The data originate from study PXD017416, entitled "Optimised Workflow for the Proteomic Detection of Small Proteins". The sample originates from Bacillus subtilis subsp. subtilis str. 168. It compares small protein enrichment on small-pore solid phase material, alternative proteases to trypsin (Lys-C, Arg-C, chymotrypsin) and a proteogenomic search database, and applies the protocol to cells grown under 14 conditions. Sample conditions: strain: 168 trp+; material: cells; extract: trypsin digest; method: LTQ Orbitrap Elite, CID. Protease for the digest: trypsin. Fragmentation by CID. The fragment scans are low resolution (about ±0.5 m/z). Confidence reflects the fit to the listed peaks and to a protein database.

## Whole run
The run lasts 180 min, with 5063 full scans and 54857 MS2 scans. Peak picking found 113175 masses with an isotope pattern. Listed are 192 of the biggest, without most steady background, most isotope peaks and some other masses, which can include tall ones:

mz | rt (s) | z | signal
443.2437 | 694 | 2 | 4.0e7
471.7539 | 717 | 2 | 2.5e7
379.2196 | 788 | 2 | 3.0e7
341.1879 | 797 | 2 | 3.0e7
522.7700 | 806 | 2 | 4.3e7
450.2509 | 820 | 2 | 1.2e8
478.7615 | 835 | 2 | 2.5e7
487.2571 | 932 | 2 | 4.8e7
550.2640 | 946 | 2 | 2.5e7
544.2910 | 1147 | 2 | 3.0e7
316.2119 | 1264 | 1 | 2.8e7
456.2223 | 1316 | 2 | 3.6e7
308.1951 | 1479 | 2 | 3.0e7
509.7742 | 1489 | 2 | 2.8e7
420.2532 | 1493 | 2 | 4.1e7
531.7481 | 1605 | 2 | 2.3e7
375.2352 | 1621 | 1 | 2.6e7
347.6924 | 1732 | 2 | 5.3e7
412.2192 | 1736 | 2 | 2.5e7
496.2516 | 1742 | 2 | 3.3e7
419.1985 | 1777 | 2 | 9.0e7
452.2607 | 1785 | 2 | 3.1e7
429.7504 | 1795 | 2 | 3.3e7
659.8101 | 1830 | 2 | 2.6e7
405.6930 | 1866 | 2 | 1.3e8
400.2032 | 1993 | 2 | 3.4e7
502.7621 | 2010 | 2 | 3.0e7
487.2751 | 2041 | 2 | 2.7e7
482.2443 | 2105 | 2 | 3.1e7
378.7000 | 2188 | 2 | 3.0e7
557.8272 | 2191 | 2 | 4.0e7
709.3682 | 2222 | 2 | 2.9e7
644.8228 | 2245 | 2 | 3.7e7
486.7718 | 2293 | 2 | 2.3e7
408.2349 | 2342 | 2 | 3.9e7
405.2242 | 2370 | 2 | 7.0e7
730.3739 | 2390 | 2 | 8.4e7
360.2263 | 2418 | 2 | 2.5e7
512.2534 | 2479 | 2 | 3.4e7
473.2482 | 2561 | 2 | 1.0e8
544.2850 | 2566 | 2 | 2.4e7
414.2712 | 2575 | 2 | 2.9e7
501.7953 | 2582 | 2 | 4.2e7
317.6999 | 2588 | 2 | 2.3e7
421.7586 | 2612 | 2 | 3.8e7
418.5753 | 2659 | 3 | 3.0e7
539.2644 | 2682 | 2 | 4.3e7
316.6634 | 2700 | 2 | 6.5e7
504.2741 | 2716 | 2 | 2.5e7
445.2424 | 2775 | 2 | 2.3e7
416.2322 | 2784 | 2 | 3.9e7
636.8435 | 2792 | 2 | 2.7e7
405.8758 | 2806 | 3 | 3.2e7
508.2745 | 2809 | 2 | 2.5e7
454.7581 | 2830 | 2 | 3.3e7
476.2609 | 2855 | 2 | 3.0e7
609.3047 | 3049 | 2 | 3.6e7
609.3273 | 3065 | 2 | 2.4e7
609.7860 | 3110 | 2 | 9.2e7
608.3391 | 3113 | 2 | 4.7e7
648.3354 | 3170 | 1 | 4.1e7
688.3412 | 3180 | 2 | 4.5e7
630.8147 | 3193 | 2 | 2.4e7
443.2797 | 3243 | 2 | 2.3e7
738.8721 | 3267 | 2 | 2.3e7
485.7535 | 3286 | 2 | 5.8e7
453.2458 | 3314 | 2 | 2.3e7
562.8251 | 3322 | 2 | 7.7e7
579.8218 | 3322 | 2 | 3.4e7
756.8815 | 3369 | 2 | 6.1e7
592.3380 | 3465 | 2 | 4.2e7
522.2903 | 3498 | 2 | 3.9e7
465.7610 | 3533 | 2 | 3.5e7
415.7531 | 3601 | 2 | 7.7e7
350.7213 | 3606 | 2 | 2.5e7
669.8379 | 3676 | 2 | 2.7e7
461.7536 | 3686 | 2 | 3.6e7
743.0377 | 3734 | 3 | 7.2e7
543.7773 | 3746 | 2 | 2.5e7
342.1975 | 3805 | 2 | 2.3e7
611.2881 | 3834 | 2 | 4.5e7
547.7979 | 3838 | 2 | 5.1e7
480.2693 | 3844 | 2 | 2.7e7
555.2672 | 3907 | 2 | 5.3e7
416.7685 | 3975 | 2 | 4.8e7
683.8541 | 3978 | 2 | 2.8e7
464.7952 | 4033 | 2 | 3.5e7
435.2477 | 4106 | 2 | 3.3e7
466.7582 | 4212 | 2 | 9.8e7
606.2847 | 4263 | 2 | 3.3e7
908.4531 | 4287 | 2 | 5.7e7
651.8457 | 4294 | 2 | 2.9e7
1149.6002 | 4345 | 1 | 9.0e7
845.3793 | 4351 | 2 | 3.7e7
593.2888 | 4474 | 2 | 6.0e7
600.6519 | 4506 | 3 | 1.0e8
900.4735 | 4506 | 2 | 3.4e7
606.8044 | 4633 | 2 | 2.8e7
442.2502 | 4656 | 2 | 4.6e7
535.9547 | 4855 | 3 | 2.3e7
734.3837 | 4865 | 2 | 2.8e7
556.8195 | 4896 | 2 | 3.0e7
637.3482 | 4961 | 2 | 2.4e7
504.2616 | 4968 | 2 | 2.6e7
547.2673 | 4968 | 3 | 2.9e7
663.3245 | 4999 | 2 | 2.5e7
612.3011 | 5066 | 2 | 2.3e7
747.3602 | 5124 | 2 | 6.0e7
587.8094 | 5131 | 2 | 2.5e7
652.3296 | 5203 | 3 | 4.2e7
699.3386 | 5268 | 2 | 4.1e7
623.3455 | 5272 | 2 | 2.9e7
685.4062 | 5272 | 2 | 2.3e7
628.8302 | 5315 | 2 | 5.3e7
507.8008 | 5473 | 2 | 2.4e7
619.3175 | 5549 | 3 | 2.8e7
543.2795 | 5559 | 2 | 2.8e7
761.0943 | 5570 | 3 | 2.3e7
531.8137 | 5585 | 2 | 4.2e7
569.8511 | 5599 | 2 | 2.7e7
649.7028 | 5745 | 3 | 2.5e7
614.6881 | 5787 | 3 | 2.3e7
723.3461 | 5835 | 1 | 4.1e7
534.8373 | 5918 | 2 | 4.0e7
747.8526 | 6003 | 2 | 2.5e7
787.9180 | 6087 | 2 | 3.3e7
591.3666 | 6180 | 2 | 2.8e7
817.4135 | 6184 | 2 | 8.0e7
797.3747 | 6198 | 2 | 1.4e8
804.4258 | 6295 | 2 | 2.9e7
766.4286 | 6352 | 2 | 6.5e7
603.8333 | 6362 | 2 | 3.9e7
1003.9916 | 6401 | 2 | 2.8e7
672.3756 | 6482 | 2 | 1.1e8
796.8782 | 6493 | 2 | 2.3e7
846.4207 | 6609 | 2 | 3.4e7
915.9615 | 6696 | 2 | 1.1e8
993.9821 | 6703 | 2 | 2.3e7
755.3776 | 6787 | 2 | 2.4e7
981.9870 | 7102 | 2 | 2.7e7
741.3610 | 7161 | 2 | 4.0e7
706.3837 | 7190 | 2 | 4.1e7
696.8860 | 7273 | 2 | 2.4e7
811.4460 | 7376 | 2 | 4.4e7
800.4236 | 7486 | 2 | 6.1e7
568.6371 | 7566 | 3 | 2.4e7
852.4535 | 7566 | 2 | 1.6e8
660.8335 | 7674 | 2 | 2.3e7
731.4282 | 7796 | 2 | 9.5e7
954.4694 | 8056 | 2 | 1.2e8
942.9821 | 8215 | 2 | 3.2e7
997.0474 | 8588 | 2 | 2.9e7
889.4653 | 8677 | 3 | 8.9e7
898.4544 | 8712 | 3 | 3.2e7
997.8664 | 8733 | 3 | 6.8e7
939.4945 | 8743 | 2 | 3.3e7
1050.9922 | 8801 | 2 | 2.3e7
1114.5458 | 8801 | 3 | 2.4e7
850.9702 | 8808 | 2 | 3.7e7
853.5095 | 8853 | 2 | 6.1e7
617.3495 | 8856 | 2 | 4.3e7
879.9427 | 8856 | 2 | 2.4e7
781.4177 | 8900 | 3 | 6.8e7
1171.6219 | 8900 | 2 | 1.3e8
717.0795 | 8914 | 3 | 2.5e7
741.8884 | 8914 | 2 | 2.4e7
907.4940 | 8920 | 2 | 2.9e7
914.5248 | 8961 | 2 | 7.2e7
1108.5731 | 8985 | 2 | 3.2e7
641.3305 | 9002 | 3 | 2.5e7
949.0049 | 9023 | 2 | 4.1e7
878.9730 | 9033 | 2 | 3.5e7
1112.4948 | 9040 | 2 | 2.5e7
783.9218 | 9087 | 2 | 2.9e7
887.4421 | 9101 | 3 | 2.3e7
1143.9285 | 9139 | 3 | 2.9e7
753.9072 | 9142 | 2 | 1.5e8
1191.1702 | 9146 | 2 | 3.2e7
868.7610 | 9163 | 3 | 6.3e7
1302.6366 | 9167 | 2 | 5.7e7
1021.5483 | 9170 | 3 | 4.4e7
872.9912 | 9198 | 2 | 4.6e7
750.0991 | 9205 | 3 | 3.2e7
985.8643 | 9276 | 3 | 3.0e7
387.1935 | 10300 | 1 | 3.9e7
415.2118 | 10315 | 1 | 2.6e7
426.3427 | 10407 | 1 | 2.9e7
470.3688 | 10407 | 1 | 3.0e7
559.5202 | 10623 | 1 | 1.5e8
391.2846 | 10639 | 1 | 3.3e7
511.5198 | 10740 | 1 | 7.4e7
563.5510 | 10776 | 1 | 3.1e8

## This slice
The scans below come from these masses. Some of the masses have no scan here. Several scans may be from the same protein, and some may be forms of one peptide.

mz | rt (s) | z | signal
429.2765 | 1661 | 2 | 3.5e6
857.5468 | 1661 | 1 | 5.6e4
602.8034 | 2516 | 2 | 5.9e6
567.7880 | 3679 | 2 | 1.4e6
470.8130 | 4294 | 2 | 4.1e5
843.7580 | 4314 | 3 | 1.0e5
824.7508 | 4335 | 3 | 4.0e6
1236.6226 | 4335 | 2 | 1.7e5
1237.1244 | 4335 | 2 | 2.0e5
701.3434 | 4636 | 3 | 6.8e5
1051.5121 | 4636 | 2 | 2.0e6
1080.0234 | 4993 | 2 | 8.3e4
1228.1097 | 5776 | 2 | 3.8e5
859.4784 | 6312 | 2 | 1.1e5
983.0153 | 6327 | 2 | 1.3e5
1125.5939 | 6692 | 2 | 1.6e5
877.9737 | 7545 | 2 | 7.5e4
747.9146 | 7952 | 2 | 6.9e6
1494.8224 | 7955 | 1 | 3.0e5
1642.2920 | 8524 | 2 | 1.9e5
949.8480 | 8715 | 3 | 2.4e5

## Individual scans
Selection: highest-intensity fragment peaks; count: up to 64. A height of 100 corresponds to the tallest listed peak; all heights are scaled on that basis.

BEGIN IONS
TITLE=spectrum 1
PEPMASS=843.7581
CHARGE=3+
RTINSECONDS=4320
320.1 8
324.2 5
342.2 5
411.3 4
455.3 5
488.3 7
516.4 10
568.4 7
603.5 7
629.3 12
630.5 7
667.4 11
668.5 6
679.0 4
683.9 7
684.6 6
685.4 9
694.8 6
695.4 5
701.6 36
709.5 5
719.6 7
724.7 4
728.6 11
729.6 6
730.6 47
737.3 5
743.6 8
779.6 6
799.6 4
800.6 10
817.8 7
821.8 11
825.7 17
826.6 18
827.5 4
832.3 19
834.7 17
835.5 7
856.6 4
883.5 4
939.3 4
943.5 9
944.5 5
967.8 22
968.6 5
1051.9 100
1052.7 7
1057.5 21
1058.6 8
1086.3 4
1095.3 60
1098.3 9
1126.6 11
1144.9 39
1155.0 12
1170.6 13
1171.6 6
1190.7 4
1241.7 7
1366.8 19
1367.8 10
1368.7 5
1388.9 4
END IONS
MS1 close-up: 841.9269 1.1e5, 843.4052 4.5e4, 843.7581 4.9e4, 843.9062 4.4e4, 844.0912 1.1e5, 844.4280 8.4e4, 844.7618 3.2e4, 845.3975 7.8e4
Sequence: QLVSPAGNQGFGLNAEE(cam)ENKEIK (speculative) or QLVSPAGNQGFGLNAE(cam)EENKEIK (speculative) or QLVSPAGNQGFGLNAEEE(cam)NKEIK (speculative) or QLVSPAGNQGFGLNAEEENKE(cam)IK (speculative)
The site of the modification is ambiguous.
Ion assignments (first sequence): 324.2 [b3-NH3+], 411.3 [b4-NH3+], 568.4 [a6+], 701.6 [y19+++], 730.6 [y20+++], 817.8 [y14++], 967.8 [y17++], 1051.9 [y19++], 1057.5 [y8-H2O+], 1095.3 [y20++], 1126.6 [b21-H2O++], 1144.9 [y21++], 1366.8 [b14-NH3+], 1367.8 [b14-NH3+ isotope]

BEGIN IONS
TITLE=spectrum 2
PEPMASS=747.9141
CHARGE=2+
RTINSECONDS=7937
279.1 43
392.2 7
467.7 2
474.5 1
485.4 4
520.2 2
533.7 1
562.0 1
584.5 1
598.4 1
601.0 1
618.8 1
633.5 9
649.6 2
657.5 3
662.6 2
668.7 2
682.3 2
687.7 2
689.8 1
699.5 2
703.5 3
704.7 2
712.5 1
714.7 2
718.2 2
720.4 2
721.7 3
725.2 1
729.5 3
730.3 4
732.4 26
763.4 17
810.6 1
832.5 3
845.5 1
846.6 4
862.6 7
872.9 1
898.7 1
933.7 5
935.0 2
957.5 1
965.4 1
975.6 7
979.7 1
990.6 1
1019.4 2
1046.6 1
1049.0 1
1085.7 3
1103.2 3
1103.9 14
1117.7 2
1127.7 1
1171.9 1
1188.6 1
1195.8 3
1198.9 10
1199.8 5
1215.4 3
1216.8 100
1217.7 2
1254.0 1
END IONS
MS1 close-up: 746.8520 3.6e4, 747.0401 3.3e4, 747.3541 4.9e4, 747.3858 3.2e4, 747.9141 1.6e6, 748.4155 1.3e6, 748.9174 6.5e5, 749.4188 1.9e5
Sequence: VVTGYLVNSGLLPY (firm)
Ion assignments: 279.1 [y2+], 392.2 [y3+], 633.5 [b6+], 649.6 [y6+], 732.4 [b7+], 763.4 [y7+], 846.6 [b8+], 862.6 [y8+], 933.7 [b9+], 975.6 [y9+], 1085.7 [b11-H2O+], 1103.9 [b11+], 1195.8 [y11+], 1198.9 [b12-H2O+], 1216.8 [b12+], 1217.7 [b12+ isotope]

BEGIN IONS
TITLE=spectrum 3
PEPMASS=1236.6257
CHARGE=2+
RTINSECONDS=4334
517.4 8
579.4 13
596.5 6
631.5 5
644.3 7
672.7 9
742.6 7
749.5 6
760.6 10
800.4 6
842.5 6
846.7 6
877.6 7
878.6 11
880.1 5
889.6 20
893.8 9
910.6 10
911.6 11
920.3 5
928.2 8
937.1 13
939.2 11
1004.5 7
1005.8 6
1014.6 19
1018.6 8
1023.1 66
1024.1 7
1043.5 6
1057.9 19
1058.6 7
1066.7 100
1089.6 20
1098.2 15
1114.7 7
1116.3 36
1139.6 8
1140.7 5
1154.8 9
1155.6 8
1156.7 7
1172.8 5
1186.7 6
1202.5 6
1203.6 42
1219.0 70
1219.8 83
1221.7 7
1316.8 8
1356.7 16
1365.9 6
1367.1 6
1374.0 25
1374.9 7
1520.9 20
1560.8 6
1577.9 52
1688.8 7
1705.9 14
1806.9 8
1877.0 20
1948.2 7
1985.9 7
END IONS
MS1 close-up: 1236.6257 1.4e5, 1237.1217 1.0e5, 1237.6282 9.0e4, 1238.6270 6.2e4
Sequence: QLVSPAGNQGFGLNAEEENKEIK (firm)
Ion assignments: 517.4 [y4+], 579.4 [b6-NH3+], 596.5 [b6+], 631.5 [y5+], 742.6 [y6-H2O+], 749.5 [b8-H2O+], 760.6 [y6+], 877.6 [b9-H2O+], 878.6 [b9-NH3+], 889.6 [y7+], 910.6 [y16++], 939.2 [y17++], 1018.6 [y8+], 1023.1 [y19++], 1066.7 [y20++], 1089.6 [y9+], 1098.2 [b21-H2O++], 1116.3 [y21++], 1139.6 [b12-NH3+], 1140.7 [b12-NH3+ isotope], 1154.8 [b22-H2O++], 1156.7 [b12+], 1172.8 [y22++], 1186.7 [y10-NH3+], 1203.6 [y10+], 1316.8 [y11+], 1356.7 [y12-NH3+], 1365.9 [b14-H2O+], 1520.9 [y13+], 1560.8 [y14-NH3+], 1577.9 [y14+], 1688.8 [y15-NH3+], 1705.9 [y15+], 1877.0 [y17+]

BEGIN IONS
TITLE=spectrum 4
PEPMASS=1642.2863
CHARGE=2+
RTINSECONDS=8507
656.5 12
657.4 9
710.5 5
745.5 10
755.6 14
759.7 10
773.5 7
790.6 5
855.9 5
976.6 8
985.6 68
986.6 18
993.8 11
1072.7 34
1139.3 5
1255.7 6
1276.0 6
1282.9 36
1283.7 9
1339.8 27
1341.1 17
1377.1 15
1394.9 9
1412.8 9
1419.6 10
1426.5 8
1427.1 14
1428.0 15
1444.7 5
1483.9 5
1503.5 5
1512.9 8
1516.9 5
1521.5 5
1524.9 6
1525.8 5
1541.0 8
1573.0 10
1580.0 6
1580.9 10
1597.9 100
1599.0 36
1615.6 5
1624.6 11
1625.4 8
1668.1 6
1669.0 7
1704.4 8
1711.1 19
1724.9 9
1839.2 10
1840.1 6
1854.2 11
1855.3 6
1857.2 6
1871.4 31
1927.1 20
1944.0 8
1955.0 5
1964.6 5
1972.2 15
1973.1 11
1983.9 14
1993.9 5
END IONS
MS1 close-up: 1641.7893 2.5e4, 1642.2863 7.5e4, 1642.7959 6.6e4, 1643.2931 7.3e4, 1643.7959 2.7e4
Sequence: ELGFNLVGYGC(cam)TTC(cam)IGNSGPLSPEIEEAVAK isolated at M+1 (good)
Ion assignments: 656.5 [b6-H2O+], 745.5 [a7+], 755.6 [b7-H2O+], 759.7 [y7+], 773.5 [b7+], 790.6 [y16-H2O++], 976.6 [b9-NH3+], 985.6 [y9+], 986.6 [y9+ isotope], 993.8 [b9+], 1072.7 [y10+], 1255.7 [y24++], 1282.9 [y12+], 1339.8 [y13+], 1394.9 [b13-H2O+], 1412.8 [b13+], 1427.1 [y14+], 1428.0 [y14+ isotope], 1541.0 [y15+], 1573.0 [b14+], 1580.0 [y16-H2O+], 1580.9 [y16-NH3+], 1597.9 [y16+], 1599.0 [y16+ isotope], 1668.1 [b15-H2O+], 1669.0 [b15-NH3+], 1711.1 [y17+], 1724.9 [b16-H2O+], 1839.2 [b17-H2O+], 1840.1 [b17-H2O+ isotope], 1857.2 [b17+], 1927.1 [b18-NH3+], 1944.0 [b18+], 1955.0 [y19-NH3+], 1972.2 [y19+], 1973.1 [y19+ isotope], 1983.9 [b19-NH3+]

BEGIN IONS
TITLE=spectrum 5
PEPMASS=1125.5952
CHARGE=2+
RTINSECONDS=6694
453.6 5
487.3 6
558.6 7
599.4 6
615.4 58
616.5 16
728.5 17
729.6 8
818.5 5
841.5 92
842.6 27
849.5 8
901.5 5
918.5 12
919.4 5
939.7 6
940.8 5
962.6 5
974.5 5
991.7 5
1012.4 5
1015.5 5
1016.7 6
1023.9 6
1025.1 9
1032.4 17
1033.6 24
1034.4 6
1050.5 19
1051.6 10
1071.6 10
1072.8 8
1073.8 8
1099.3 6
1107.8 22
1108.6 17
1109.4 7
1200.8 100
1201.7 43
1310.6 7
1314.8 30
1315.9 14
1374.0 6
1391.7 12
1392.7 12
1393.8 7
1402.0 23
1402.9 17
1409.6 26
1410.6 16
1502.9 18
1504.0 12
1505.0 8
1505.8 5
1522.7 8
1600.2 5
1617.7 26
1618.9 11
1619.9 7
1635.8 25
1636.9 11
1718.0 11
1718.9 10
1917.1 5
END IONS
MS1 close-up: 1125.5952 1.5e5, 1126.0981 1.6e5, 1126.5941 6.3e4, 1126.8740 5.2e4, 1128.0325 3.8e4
Sequence: AITSC(cam)TNTSNPYVLIGAGLVAK (firm)
Ion assignments: 487.3 [y5+], 558.6 [y6+], 615.4 [y7+], 616.5 [y7+ isotope], 728.5 [y8+], 729.6 [y8+ isotope], 841.5 [y9+], 842.6 [y9+ isotope], 849.5 [b8+], 918.5 [b9-H2O+], 939.7 [y18++], 1032.4 [b10-H2O+], 1033.6 [y20++ or b10-NH3+], 1050.5 [b10+], 1051.6 [b10+ isotope], 1200.8 [y12+], 1201.7 [y12+ isotope], 1310.6 [b12+], 1314.8 [y13+], 1315.9 [y13+ isotope], 1391.7 [b13-H2O+], 1392.7 [b13-H2O+ isotope], 1402.0 [y14+], 1402.9 [y14+ isotope], 1409.6 [b13+], 1410.6 [b13+ isotope], 1502.9 [y15+], 1504.0 [y15+ isotope], 1522.7 [b14+], 1617.7 [b15-H2O+], 1618.9 [b15-H2O+ isotope], 1635.8 [b15+], 1636.9 [b15+ isotope], 1718.0 [y17+], 1718.9 [y17+ isotope]

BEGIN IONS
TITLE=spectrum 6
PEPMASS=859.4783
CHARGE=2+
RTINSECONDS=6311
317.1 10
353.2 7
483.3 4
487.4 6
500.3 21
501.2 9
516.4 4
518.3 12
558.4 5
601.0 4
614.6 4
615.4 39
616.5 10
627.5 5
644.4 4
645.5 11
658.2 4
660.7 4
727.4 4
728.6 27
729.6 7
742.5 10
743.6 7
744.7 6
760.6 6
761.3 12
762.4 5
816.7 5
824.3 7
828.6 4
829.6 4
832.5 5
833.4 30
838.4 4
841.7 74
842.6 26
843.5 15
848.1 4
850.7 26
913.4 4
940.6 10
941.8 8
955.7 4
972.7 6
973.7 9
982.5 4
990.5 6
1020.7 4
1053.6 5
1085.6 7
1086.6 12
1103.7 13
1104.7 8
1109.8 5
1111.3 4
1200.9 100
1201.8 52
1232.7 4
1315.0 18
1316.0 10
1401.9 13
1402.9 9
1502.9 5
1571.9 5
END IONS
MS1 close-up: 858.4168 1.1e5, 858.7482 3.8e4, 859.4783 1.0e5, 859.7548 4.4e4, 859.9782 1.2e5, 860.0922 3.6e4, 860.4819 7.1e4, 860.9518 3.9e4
Compared with scan 5, this peptide measures about 532.23 Da lighter. The peaks in common include scan 5's y6+, y7+, y8+, y9+, y12+, y13+, y14+ and y15+. Shifted by that mass: scan 5's b8+ to 317.1 (b3+ here), b10+ to 518.3 (b5+ here), b14+ to 990.5 (b9+ here).
Sequence: TNTSNPYVLIGAGLVAK (firm)
Ion assignments: 317.1 [b3+], 487.4 [y5+], 500.3 [b5-H2O+], 518.3 [b5+], 558.4 [y6+], 601.0 [y12++], 615.4 [y7+], 616.5 [y7+ isotope], 728.6 [y8+], 729.6 [y8+ isotope], 761.3 [b7-NH3+], 762.4 [b7-NH3+ isotope], 841.7 [y9+], 842.6 [y9+ isotope], 850.7 [parent-H2O++], 940.6 [y10+], 973.7 [b9-NH3+], 990.5 [b9+], 1085.6 [b10-H2O+], 1086.6 [b10-NH3+], 1103.7 [y11+], 1104.7 [y11+ isotope], 1200.9 [y12+], 1201.8 [y12+ isotope], 1315.0 [y13+], 1316.0 [y13+ isotope], 1401.9 [y14+], 1402.9 [y14+ isotope], 1502.9 [y15+], 1571.9 [b16+]

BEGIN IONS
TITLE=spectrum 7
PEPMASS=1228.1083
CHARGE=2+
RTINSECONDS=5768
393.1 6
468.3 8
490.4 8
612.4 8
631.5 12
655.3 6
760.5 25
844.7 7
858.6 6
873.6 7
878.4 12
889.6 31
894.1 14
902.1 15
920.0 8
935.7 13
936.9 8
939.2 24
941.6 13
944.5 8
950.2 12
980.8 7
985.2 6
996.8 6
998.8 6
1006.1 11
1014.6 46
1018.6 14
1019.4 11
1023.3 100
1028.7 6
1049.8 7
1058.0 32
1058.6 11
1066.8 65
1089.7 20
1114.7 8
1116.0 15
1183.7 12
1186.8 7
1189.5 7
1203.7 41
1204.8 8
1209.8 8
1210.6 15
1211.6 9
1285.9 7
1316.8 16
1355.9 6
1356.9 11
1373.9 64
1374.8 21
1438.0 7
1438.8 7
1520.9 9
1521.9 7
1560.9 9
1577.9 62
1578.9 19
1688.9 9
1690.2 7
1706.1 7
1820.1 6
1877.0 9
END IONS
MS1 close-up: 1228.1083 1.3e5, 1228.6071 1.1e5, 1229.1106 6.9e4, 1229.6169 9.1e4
Against scan 3, this peptide measures about 17.03 Da lighter. Recurring here: scan 3's y11+, y13+, y14+, y15+, y17+, y17++, y19++ and y20++.
Sequence: (pyro)-QLVSPAGNQGFGLNAEEENKEIK (firm)
Ion assignments: 490.4 [b5-H2O+], 631.5 [y5+], 760.5 [y6+], 844.7 [y15-H2O++], 878.4 [b9+], 889.6 [y7+], 935.7 [b10+], 939.2 [y17++], 1018.6 [y8+], 1019.4 [y8+ isotope], 1023.3 [y19++], 1066.8 [y20++], 1089.7 [y9+], 1203.7 [y10+], 1204.8 [y10+ isotope], 1316.8 [y11+], 1355.9 [y12-H2O+], 1373.9 [y12+], 1374.8 [y12+ isotope], 1438.0 [b15+], 1438.8 [b15+ isotope], 1520.9 [y13+], 1521.9 [y13+ isotope], 1560.9 [y14-NH3+], 1577.9 [y14+], 1578.9 [y14+ isotope], 1688.9 [y15-NH3+], 1706.1 [y15+], 1820.1 [y16+], 1877.0 [y17+]

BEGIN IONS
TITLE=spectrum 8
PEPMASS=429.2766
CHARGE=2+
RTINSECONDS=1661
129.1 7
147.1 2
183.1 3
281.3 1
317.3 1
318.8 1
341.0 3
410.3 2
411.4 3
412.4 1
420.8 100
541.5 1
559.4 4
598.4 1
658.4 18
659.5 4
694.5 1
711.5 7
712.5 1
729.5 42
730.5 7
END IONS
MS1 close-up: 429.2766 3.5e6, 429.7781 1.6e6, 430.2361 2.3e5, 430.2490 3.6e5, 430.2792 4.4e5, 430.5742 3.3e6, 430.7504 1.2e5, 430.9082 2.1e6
Sequence: KAVELGLK (firm)
Ion assignments: 129.1 [y1-H2O+], 147.1 [y1+], 183.1 [b2-NH3+], 281.3 [b3-H2O+], 317.3 [y3+], 410.3 [b4-H2O+], 411.4 [b4-NH3+], 559.4 [y5+], 598.4 [b6+], 658.4 [y6+], 659.5 [y6+ isotope], 694.5 [b7-NH3+], 729.5 [y7+], 730.5 [y7+ isotope]

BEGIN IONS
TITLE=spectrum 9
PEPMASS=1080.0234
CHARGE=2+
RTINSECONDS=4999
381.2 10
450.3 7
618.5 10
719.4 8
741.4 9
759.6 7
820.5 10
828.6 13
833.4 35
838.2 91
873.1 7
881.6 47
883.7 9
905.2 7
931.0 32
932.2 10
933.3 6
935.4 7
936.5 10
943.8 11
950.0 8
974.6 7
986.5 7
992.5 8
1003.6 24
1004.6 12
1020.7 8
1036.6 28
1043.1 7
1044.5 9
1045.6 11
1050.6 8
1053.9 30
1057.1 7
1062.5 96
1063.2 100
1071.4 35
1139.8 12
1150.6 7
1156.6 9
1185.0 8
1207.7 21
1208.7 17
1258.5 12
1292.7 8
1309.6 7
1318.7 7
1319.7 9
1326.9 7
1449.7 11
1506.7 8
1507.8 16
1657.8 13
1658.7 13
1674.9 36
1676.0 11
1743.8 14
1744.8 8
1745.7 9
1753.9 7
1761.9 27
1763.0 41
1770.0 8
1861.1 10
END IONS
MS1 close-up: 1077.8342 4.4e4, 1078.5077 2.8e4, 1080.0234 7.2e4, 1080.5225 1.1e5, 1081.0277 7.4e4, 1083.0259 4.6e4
Sequence: (cam)-QLVSPAGNQGFGLNAEEENK (tentative)
Ion assignments: 381.2 [b3-NH3+], 719.4 [y6+], 833.4 [y7+], 838.2 [y16++], 881.6 [y17++], 931.0 [y18++], 935.4 [b9-NH3+], 986.5 [y9-NH3+], 992.5 [b10-NH3+], 1003.6 [y9+], 1004.6 [y9+ isotope], 1071.4 [parent-H2O++], 1150.6 [y10+], 1156.6 [b11+], 1207.7 [y11+], 1208.7 [y11+ isotope], 1309.6 [b13-NH3+], 1318.7 [y12-NH3+], 1326.9 [b13+], 1449.7 [y13+], 1506.7 [y14+], 1657.8 [y16-NH3+], 1658.7 [y16-NH3+ isotope], 1674.9 [y16+], 1676.0 [y16+ isotope], 1761.9 [y17+], 1770.0 [b17+], 1861.1 [y18+]

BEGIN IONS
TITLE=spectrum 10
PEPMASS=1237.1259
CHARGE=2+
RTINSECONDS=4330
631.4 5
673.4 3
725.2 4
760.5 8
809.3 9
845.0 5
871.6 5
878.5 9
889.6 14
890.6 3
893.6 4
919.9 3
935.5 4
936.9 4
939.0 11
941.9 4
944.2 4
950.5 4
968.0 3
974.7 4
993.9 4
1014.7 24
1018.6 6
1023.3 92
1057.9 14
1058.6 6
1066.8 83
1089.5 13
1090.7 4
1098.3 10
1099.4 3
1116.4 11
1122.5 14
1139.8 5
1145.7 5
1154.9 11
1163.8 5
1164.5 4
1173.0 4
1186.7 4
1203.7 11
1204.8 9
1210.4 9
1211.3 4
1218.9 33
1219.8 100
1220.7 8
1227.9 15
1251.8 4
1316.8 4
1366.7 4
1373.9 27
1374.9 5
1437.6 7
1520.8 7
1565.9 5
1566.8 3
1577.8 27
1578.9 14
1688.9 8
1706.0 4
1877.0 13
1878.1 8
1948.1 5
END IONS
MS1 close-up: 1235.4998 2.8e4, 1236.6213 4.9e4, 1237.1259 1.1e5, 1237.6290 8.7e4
Sequence: QLVSPAGNQGFGLNAEEENKEIK isolated at M+1 (firm)
Ion assignments: 631.4 [y5+], 760.5 [y6+], 871.6 [y7-H2O+], 878.5 [b9-NH3+], 889.6 [y7+], 890.6 [y7+ isotope], 935.5 [b10-NH3+], 939.0 [y17++], 974.7 [y18++], 1018.6 [y8+], 1023.3 [y19++], 1057.9 [y20-H2O++], 1066.8 [y20++], 1089.5 [y9+], 1098.3 [b21-H2O++], 1116.4 [y21++], 1186.7 [y10-NH3+], 1203.7 [y10+], 1204.8 [y10+ isotope], 1227.9 [parent-H2O++], 1251.8 [b13-H2O+], 1316.8 [y11+], 1366.7 [b14-NH3+], 1373.9 [y12+], 1374.9 [y12+ isotope], 1520.8 [y13+], 1565.9 [b16-H2O+], 1577.8 [y14+], 1578.9 [y14+ isotope], 1688.9 [y15-NH3+], 1706.0 [y15+], 1877.0 [y17+], 1878.1 [y17+ isotope], 1948.1 [y18+]

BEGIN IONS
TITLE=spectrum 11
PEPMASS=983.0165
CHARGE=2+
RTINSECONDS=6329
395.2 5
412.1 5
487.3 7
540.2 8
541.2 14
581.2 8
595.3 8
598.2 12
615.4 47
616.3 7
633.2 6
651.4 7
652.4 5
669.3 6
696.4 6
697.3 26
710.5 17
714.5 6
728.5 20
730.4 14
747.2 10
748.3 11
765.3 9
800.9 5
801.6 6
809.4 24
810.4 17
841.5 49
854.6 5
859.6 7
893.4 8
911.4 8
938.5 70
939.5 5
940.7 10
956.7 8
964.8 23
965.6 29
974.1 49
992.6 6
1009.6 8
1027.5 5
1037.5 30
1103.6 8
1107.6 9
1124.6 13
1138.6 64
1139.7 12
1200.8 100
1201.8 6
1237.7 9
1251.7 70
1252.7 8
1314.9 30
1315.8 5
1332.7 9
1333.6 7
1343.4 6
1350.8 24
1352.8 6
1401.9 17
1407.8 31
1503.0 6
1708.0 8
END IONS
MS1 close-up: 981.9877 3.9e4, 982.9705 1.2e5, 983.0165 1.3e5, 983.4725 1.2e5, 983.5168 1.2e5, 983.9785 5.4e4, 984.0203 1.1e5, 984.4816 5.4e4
Against scan 6, this peptide measures about 247.08 Da heavier. The peaks in common include that scan's y8+, y9+, y10+, y11+, y12+, y13+, y14+ and y15+. Moved by the same mass: scan 6's b5+ to 765.3 (b7+ here), b9+ to 1237.7 (b11+ here).
Sequence: SC(cam)TNTSNPYVLIGAGLVAK (good)
Ion assignments: 487.3 [y5+], 615.4 [y7+], 616.3 [y7+ isotope], 633.2 [b6-H2O+], 651.4 [b6+], 710.5 [y8-H2O+], 728.5 [y8+], 747.2 [b7-H2O+], 748.3 [b7-NH3+], 765.3 [b7+], 841.5 [y9+], 859.6 [y17++], 940.7 [y10+], 974.1 [parent-H2O++], 1103.6 [y11+], 1107.6 [b10-NH3+], 1124.6 [b10+], 1200.8 [y12+], 1201.8 [y12+ isotope], 1237.7 [b11+], 1314.9 [y13+], 1315.8 [y13+ isotope], 1332.7 [b12-H2O+], 1350.8 [b12+], 1401.9 [y14+], 1407.8 [b13+], 1503.0 [y15+]

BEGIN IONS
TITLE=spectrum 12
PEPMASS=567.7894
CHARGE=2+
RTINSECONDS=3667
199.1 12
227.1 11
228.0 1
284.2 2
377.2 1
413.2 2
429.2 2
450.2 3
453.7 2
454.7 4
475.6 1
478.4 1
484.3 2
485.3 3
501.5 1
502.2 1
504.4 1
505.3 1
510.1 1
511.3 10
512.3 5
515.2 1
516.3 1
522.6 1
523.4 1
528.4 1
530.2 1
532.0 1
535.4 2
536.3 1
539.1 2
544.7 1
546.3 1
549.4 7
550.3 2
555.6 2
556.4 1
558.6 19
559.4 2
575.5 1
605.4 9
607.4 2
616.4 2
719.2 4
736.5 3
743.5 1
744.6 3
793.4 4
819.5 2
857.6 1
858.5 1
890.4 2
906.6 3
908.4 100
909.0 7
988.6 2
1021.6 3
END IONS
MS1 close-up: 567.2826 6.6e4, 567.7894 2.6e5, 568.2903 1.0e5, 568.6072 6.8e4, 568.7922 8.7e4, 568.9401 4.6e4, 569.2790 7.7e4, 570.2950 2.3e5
Sequence: LLN(deam)GEETVMK (firm)
Ion assignments: 199.1 [a2+], 227.1 [b2+], 454.7 [y8++], 511.3 [b5-NH3+ or y9++], 558.6 [parent-H2O++], 736.5 [y6+], 793.4 [y7+], 908.4 [y8+], 1021.6 [y9+]

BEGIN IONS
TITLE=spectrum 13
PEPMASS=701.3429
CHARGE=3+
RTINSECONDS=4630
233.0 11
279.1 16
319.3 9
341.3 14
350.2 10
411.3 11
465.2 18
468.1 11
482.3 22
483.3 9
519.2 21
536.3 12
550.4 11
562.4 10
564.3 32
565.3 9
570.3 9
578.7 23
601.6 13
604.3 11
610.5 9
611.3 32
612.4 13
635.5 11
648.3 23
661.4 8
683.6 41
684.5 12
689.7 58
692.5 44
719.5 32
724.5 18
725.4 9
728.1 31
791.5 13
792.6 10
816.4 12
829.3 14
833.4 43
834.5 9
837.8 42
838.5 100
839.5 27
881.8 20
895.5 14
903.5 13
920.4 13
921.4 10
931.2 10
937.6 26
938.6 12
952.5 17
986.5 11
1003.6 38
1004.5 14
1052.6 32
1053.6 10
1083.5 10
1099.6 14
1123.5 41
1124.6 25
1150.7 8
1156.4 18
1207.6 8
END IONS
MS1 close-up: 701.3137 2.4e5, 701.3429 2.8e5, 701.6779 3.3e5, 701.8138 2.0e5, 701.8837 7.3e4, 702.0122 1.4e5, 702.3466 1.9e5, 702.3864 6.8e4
Compared with scan 3, the neutral mass is about 370.23 Da lighter. Shared peaks include scan 3's b12+. Moved by the same mass: that scan's y7+ to 519.2 (y4+ here), y8+ to 648.3 (y5+ here), y9+ to 719.5 (y6+ here), y10+ to 833.4 (y7+ here), y14+ to 1207.6 (y11+ here).
Sequence: QLVSPAGNQGFGLNAEEENK (firm)
Ion assignments: 341.3 [b3+], 411.3 [b4-NH3+], 519.2 [y4+], 550.4 [b11++], 604.3 [y11++], 635.5 [b13++ or b7-H2O+], 648.3 [y5+], 683.6 [b14-H2O++], 692.5 [b14++], 719.5 [y6+], 728.1 [b15++], 816.4 [y7-NH3+], 833.4 [y7+], 834.5 [y7+ isotope], 837.8 [y16++], 881.8 [y17++], 895.5 [b9+], 931.2 [y18++], 952.5 [b10+], 986.5 [y9-NH3+], 1003.6 [y9+], 1004.5 [y9+ isotope], 1099.6 [b11+], 1156.4 [b12+], 1207.6 [y11+]

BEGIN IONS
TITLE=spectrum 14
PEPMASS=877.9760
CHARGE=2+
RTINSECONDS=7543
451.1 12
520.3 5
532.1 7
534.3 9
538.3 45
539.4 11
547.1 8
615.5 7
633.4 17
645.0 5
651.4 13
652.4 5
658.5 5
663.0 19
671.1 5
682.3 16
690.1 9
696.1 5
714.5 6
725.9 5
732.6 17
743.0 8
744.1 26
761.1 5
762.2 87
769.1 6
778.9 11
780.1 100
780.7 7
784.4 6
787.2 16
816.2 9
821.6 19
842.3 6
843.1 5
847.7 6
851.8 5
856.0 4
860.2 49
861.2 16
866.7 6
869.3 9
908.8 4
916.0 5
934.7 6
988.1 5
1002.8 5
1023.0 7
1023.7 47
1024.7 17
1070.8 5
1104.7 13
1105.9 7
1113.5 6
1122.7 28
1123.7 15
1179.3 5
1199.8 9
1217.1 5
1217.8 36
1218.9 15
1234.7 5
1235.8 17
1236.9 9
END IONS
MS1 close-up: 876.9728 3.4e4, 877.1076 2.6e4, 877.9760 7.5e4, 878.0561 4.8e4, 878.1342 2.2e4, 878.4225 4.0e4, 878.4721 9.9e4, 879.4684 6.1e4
Compared with scan 2, the neutral mass is about 260.12 Da heavier. Shared peaks include scan 2's b6+ and b7+. Moved by the same mass: scan 2's y7+ to 1023.7 (y9+ here), y8+ to 1122.7 (y10+ here), y9+ to 1235.8 (y11+ here).
Sequence: VVTGYLVN(deam)SGLLPYMK (firm)
Ion assignments: 538.3 [y4+], 539.4 [y4+ isotope], 615.5 [b6-H2O+], 633.4 [b6+], 651.4 [y5+], 652.4 [y5+ isotope], 714.5 [b7-H2O+], 732.6 [b7+], 778.9 [y14++], 821.6 [y7+], 847.7 [b8+], 869.3 [parent-H2O++], 934.7 [b9+], 1023.7 [y9+], 1024.7 [y9+ isotope], 1104.7 [b11+], 1105.9 [b11+ isotope], 1122.7 [y10+], 1123.7 [y10+ isotope], 1199.8 [b12-H2O+], 1217.8 [b12+], 1218.9 [b12+ isotope], 1235.8 [y11+], 1236.9 [y11+ isotope]

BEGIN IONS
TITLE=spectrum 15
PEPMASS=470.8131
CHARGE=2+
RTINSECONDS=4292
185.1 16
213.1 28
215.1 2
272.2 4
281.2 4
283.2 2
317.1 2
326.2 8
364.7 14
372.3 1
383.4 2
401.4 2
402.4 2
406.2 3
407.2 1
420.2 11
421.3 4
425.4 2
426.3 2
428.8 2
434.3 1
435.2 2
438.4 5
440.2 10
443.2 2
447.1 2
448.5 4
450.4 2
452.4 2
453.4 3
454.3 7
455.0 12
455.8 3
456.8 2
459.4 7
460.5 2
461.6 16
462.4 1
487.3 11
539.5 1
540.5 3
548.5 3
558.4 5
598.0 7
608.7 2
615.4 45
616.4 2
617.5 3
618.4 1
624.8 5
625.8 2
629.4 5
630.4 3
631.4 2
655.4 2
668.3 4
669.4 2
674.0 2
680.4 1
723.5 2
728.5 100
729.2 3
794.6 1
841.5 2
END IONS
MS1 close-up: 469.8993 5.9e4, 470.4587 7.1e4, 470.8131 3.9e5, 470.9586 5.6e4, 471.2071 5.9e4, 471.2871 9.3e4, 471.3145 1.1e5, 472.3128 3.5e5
Against scan 6, this peptide measures about 777.33 Da lighter. Recurring here: that scan's y5+, y6+, y7+, y8+ and y9+. Moved by the same mass: scan 6's b9+ to 213.1 (b2+ here).
Sequence: VLIGAGLVAK (firm)
Ion assignments: 185.1 [a2+], 213.1 [b2+], 317.1 [y3+], 326.2 [b3+], 364.7 [y8++], 383.4 [b4+], 426.3 [a5+], 454.3 [b5+], 461.6 [parent-H2O++], 487.3 [y5+], 558.4 [y6+], 615.4 [y7+], 616.4 [y7+ isotope], 728.5 [y8+], 841.5 [y9+]

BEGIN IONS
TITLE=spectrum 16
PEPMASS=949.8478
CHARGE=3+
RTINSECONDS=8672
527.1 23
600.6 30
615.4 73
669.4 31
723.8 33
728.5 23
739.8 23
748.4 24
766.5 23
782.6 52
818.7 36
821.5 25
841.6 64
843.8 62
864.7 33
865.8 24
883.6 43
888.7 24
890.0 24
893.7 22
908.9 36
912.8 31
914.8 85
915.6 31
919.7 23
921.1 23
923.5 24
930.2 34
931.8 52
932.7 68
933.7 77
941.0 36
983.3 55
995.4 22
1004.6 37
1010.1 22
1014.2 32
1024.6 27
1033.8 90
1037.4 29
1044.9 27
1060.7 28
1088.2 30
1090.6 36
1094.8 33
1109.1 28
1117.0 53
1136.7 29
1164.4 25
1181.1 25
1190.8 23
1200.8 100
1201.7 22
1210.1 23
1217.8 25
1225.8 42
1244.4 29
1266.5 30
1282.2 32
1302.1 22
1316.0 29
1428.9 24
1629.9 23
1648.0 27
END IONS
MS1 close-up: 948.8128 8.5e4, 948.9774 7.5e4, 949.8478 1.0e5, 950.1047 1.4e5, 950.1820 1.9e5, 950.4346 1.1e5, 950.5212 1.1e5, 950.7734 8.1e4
Compared with scan 5, this peptide measures about 597.35 Da heavier. Shared peaks include that scan's y7+, y8+, y9+ and y12+. Moved by the same mass: that scan's b10+ to 1648.0 (b17+ here).
Sequence: TGAIAIAAITSC(cam)TNTSNPYVLIGAGLVAK (good)
Ion assignments: 615.4 [y7+], 669.4 [b8+], 723.8 [b15++], 728.5 [y8+], 782.6 [b9+], 841.6 [y9+], 883.6 [b10+], 983.3 [y19++], 1024.6 [y20-H2O++], 1033.8 [y20++], 1060.7 [b21++], 1090.6 [y21++], 1136.7 [b23-H2O++], 1181.1 [b24++], 1200.8 [y12+], 1201.7 [y12+ isotope], 1210.1 [b25++], 1217.8 [y24++], 1244.4 [y25-H2O++], 1266.5 [b26++], 1316.0 [b27++], 1629.9 [b17-H2O+], 1648.0 [b17+]

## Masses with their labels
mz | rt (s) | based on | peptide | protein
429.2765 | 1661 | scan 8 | KAVELGLK | citB
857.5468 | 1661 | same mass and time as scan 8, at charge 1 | KAVELGLK | citB
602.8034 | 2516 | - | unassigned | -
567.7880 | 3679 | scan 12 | LLN(deam)GEETVMK | citB
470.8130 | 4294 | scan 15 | VLIGAGLVAK | citB
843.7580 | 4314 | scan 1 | QLVSPAGNQGFGLNAEE(cam)ENKEIK (only a guess) | citB, if the peptide is right
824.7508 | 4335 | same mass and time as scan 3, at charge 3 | QLVSPAGNQGFGLNAEEENKEIK | citB
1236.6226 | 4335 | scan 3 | QLVSPAGNQGFGLNAEEENKEIK | citB
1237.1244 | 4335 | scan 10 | QLVSPAGNQGFGLNAEEENKEIK isolated at M+1 | citB
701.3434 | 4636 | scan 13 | QLVSPAGNQGFGLNAEEENK | citB
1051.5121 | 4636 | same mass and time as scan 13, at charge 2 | QLVSPAGNQGFGLNAEEENK | citB
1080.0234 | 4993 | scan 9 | (cam)-QLVSPAGNQGFGLNAEEENK (uncertain) | citB, if the peptide is right
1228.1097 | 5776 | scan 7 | (pyro)-QLVSPAGNQGFGLNAEEENKEIK | citB
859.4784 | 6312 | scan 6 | TNTSNPYVLIGAGLVAK | citB
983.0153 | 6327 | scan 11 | SC(cam)TNTSNPYVLIGAGLVAK | citB
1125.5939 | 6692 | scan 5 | AITSC(cam)TNTSNPYVLIGAGLVAK | citB
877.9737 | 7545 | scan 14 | VVTGYLVN(deam)SGLLPYMK | citB
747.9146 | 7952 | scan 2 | VVTGYLVNSGLLPY | citB
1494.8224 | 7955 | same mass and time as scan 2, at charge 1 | VVTGYLVNSGLLPY | citB
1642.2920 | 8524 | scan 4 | ELGFNLVGYGC(cam)TTC(cam)IGNSGPLSPEIEEAVAK isolated at M+1 | citB
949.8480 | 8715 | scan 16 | TGAIAIAAITSC(cam)TNTSNPYVLIGAGLVAK | citB

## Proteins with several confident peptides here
- Scans 2, 3, 4, 5, 6, 7, 8, 10, 11, 12, 13, 14, 15 and 16: 12 peptides of Aconitate hydratase A (citB, P09339). These scans cover residues 404-426, 429-475 and 490-536 of its 909 residues. Scans 1 and 9 may belong here too.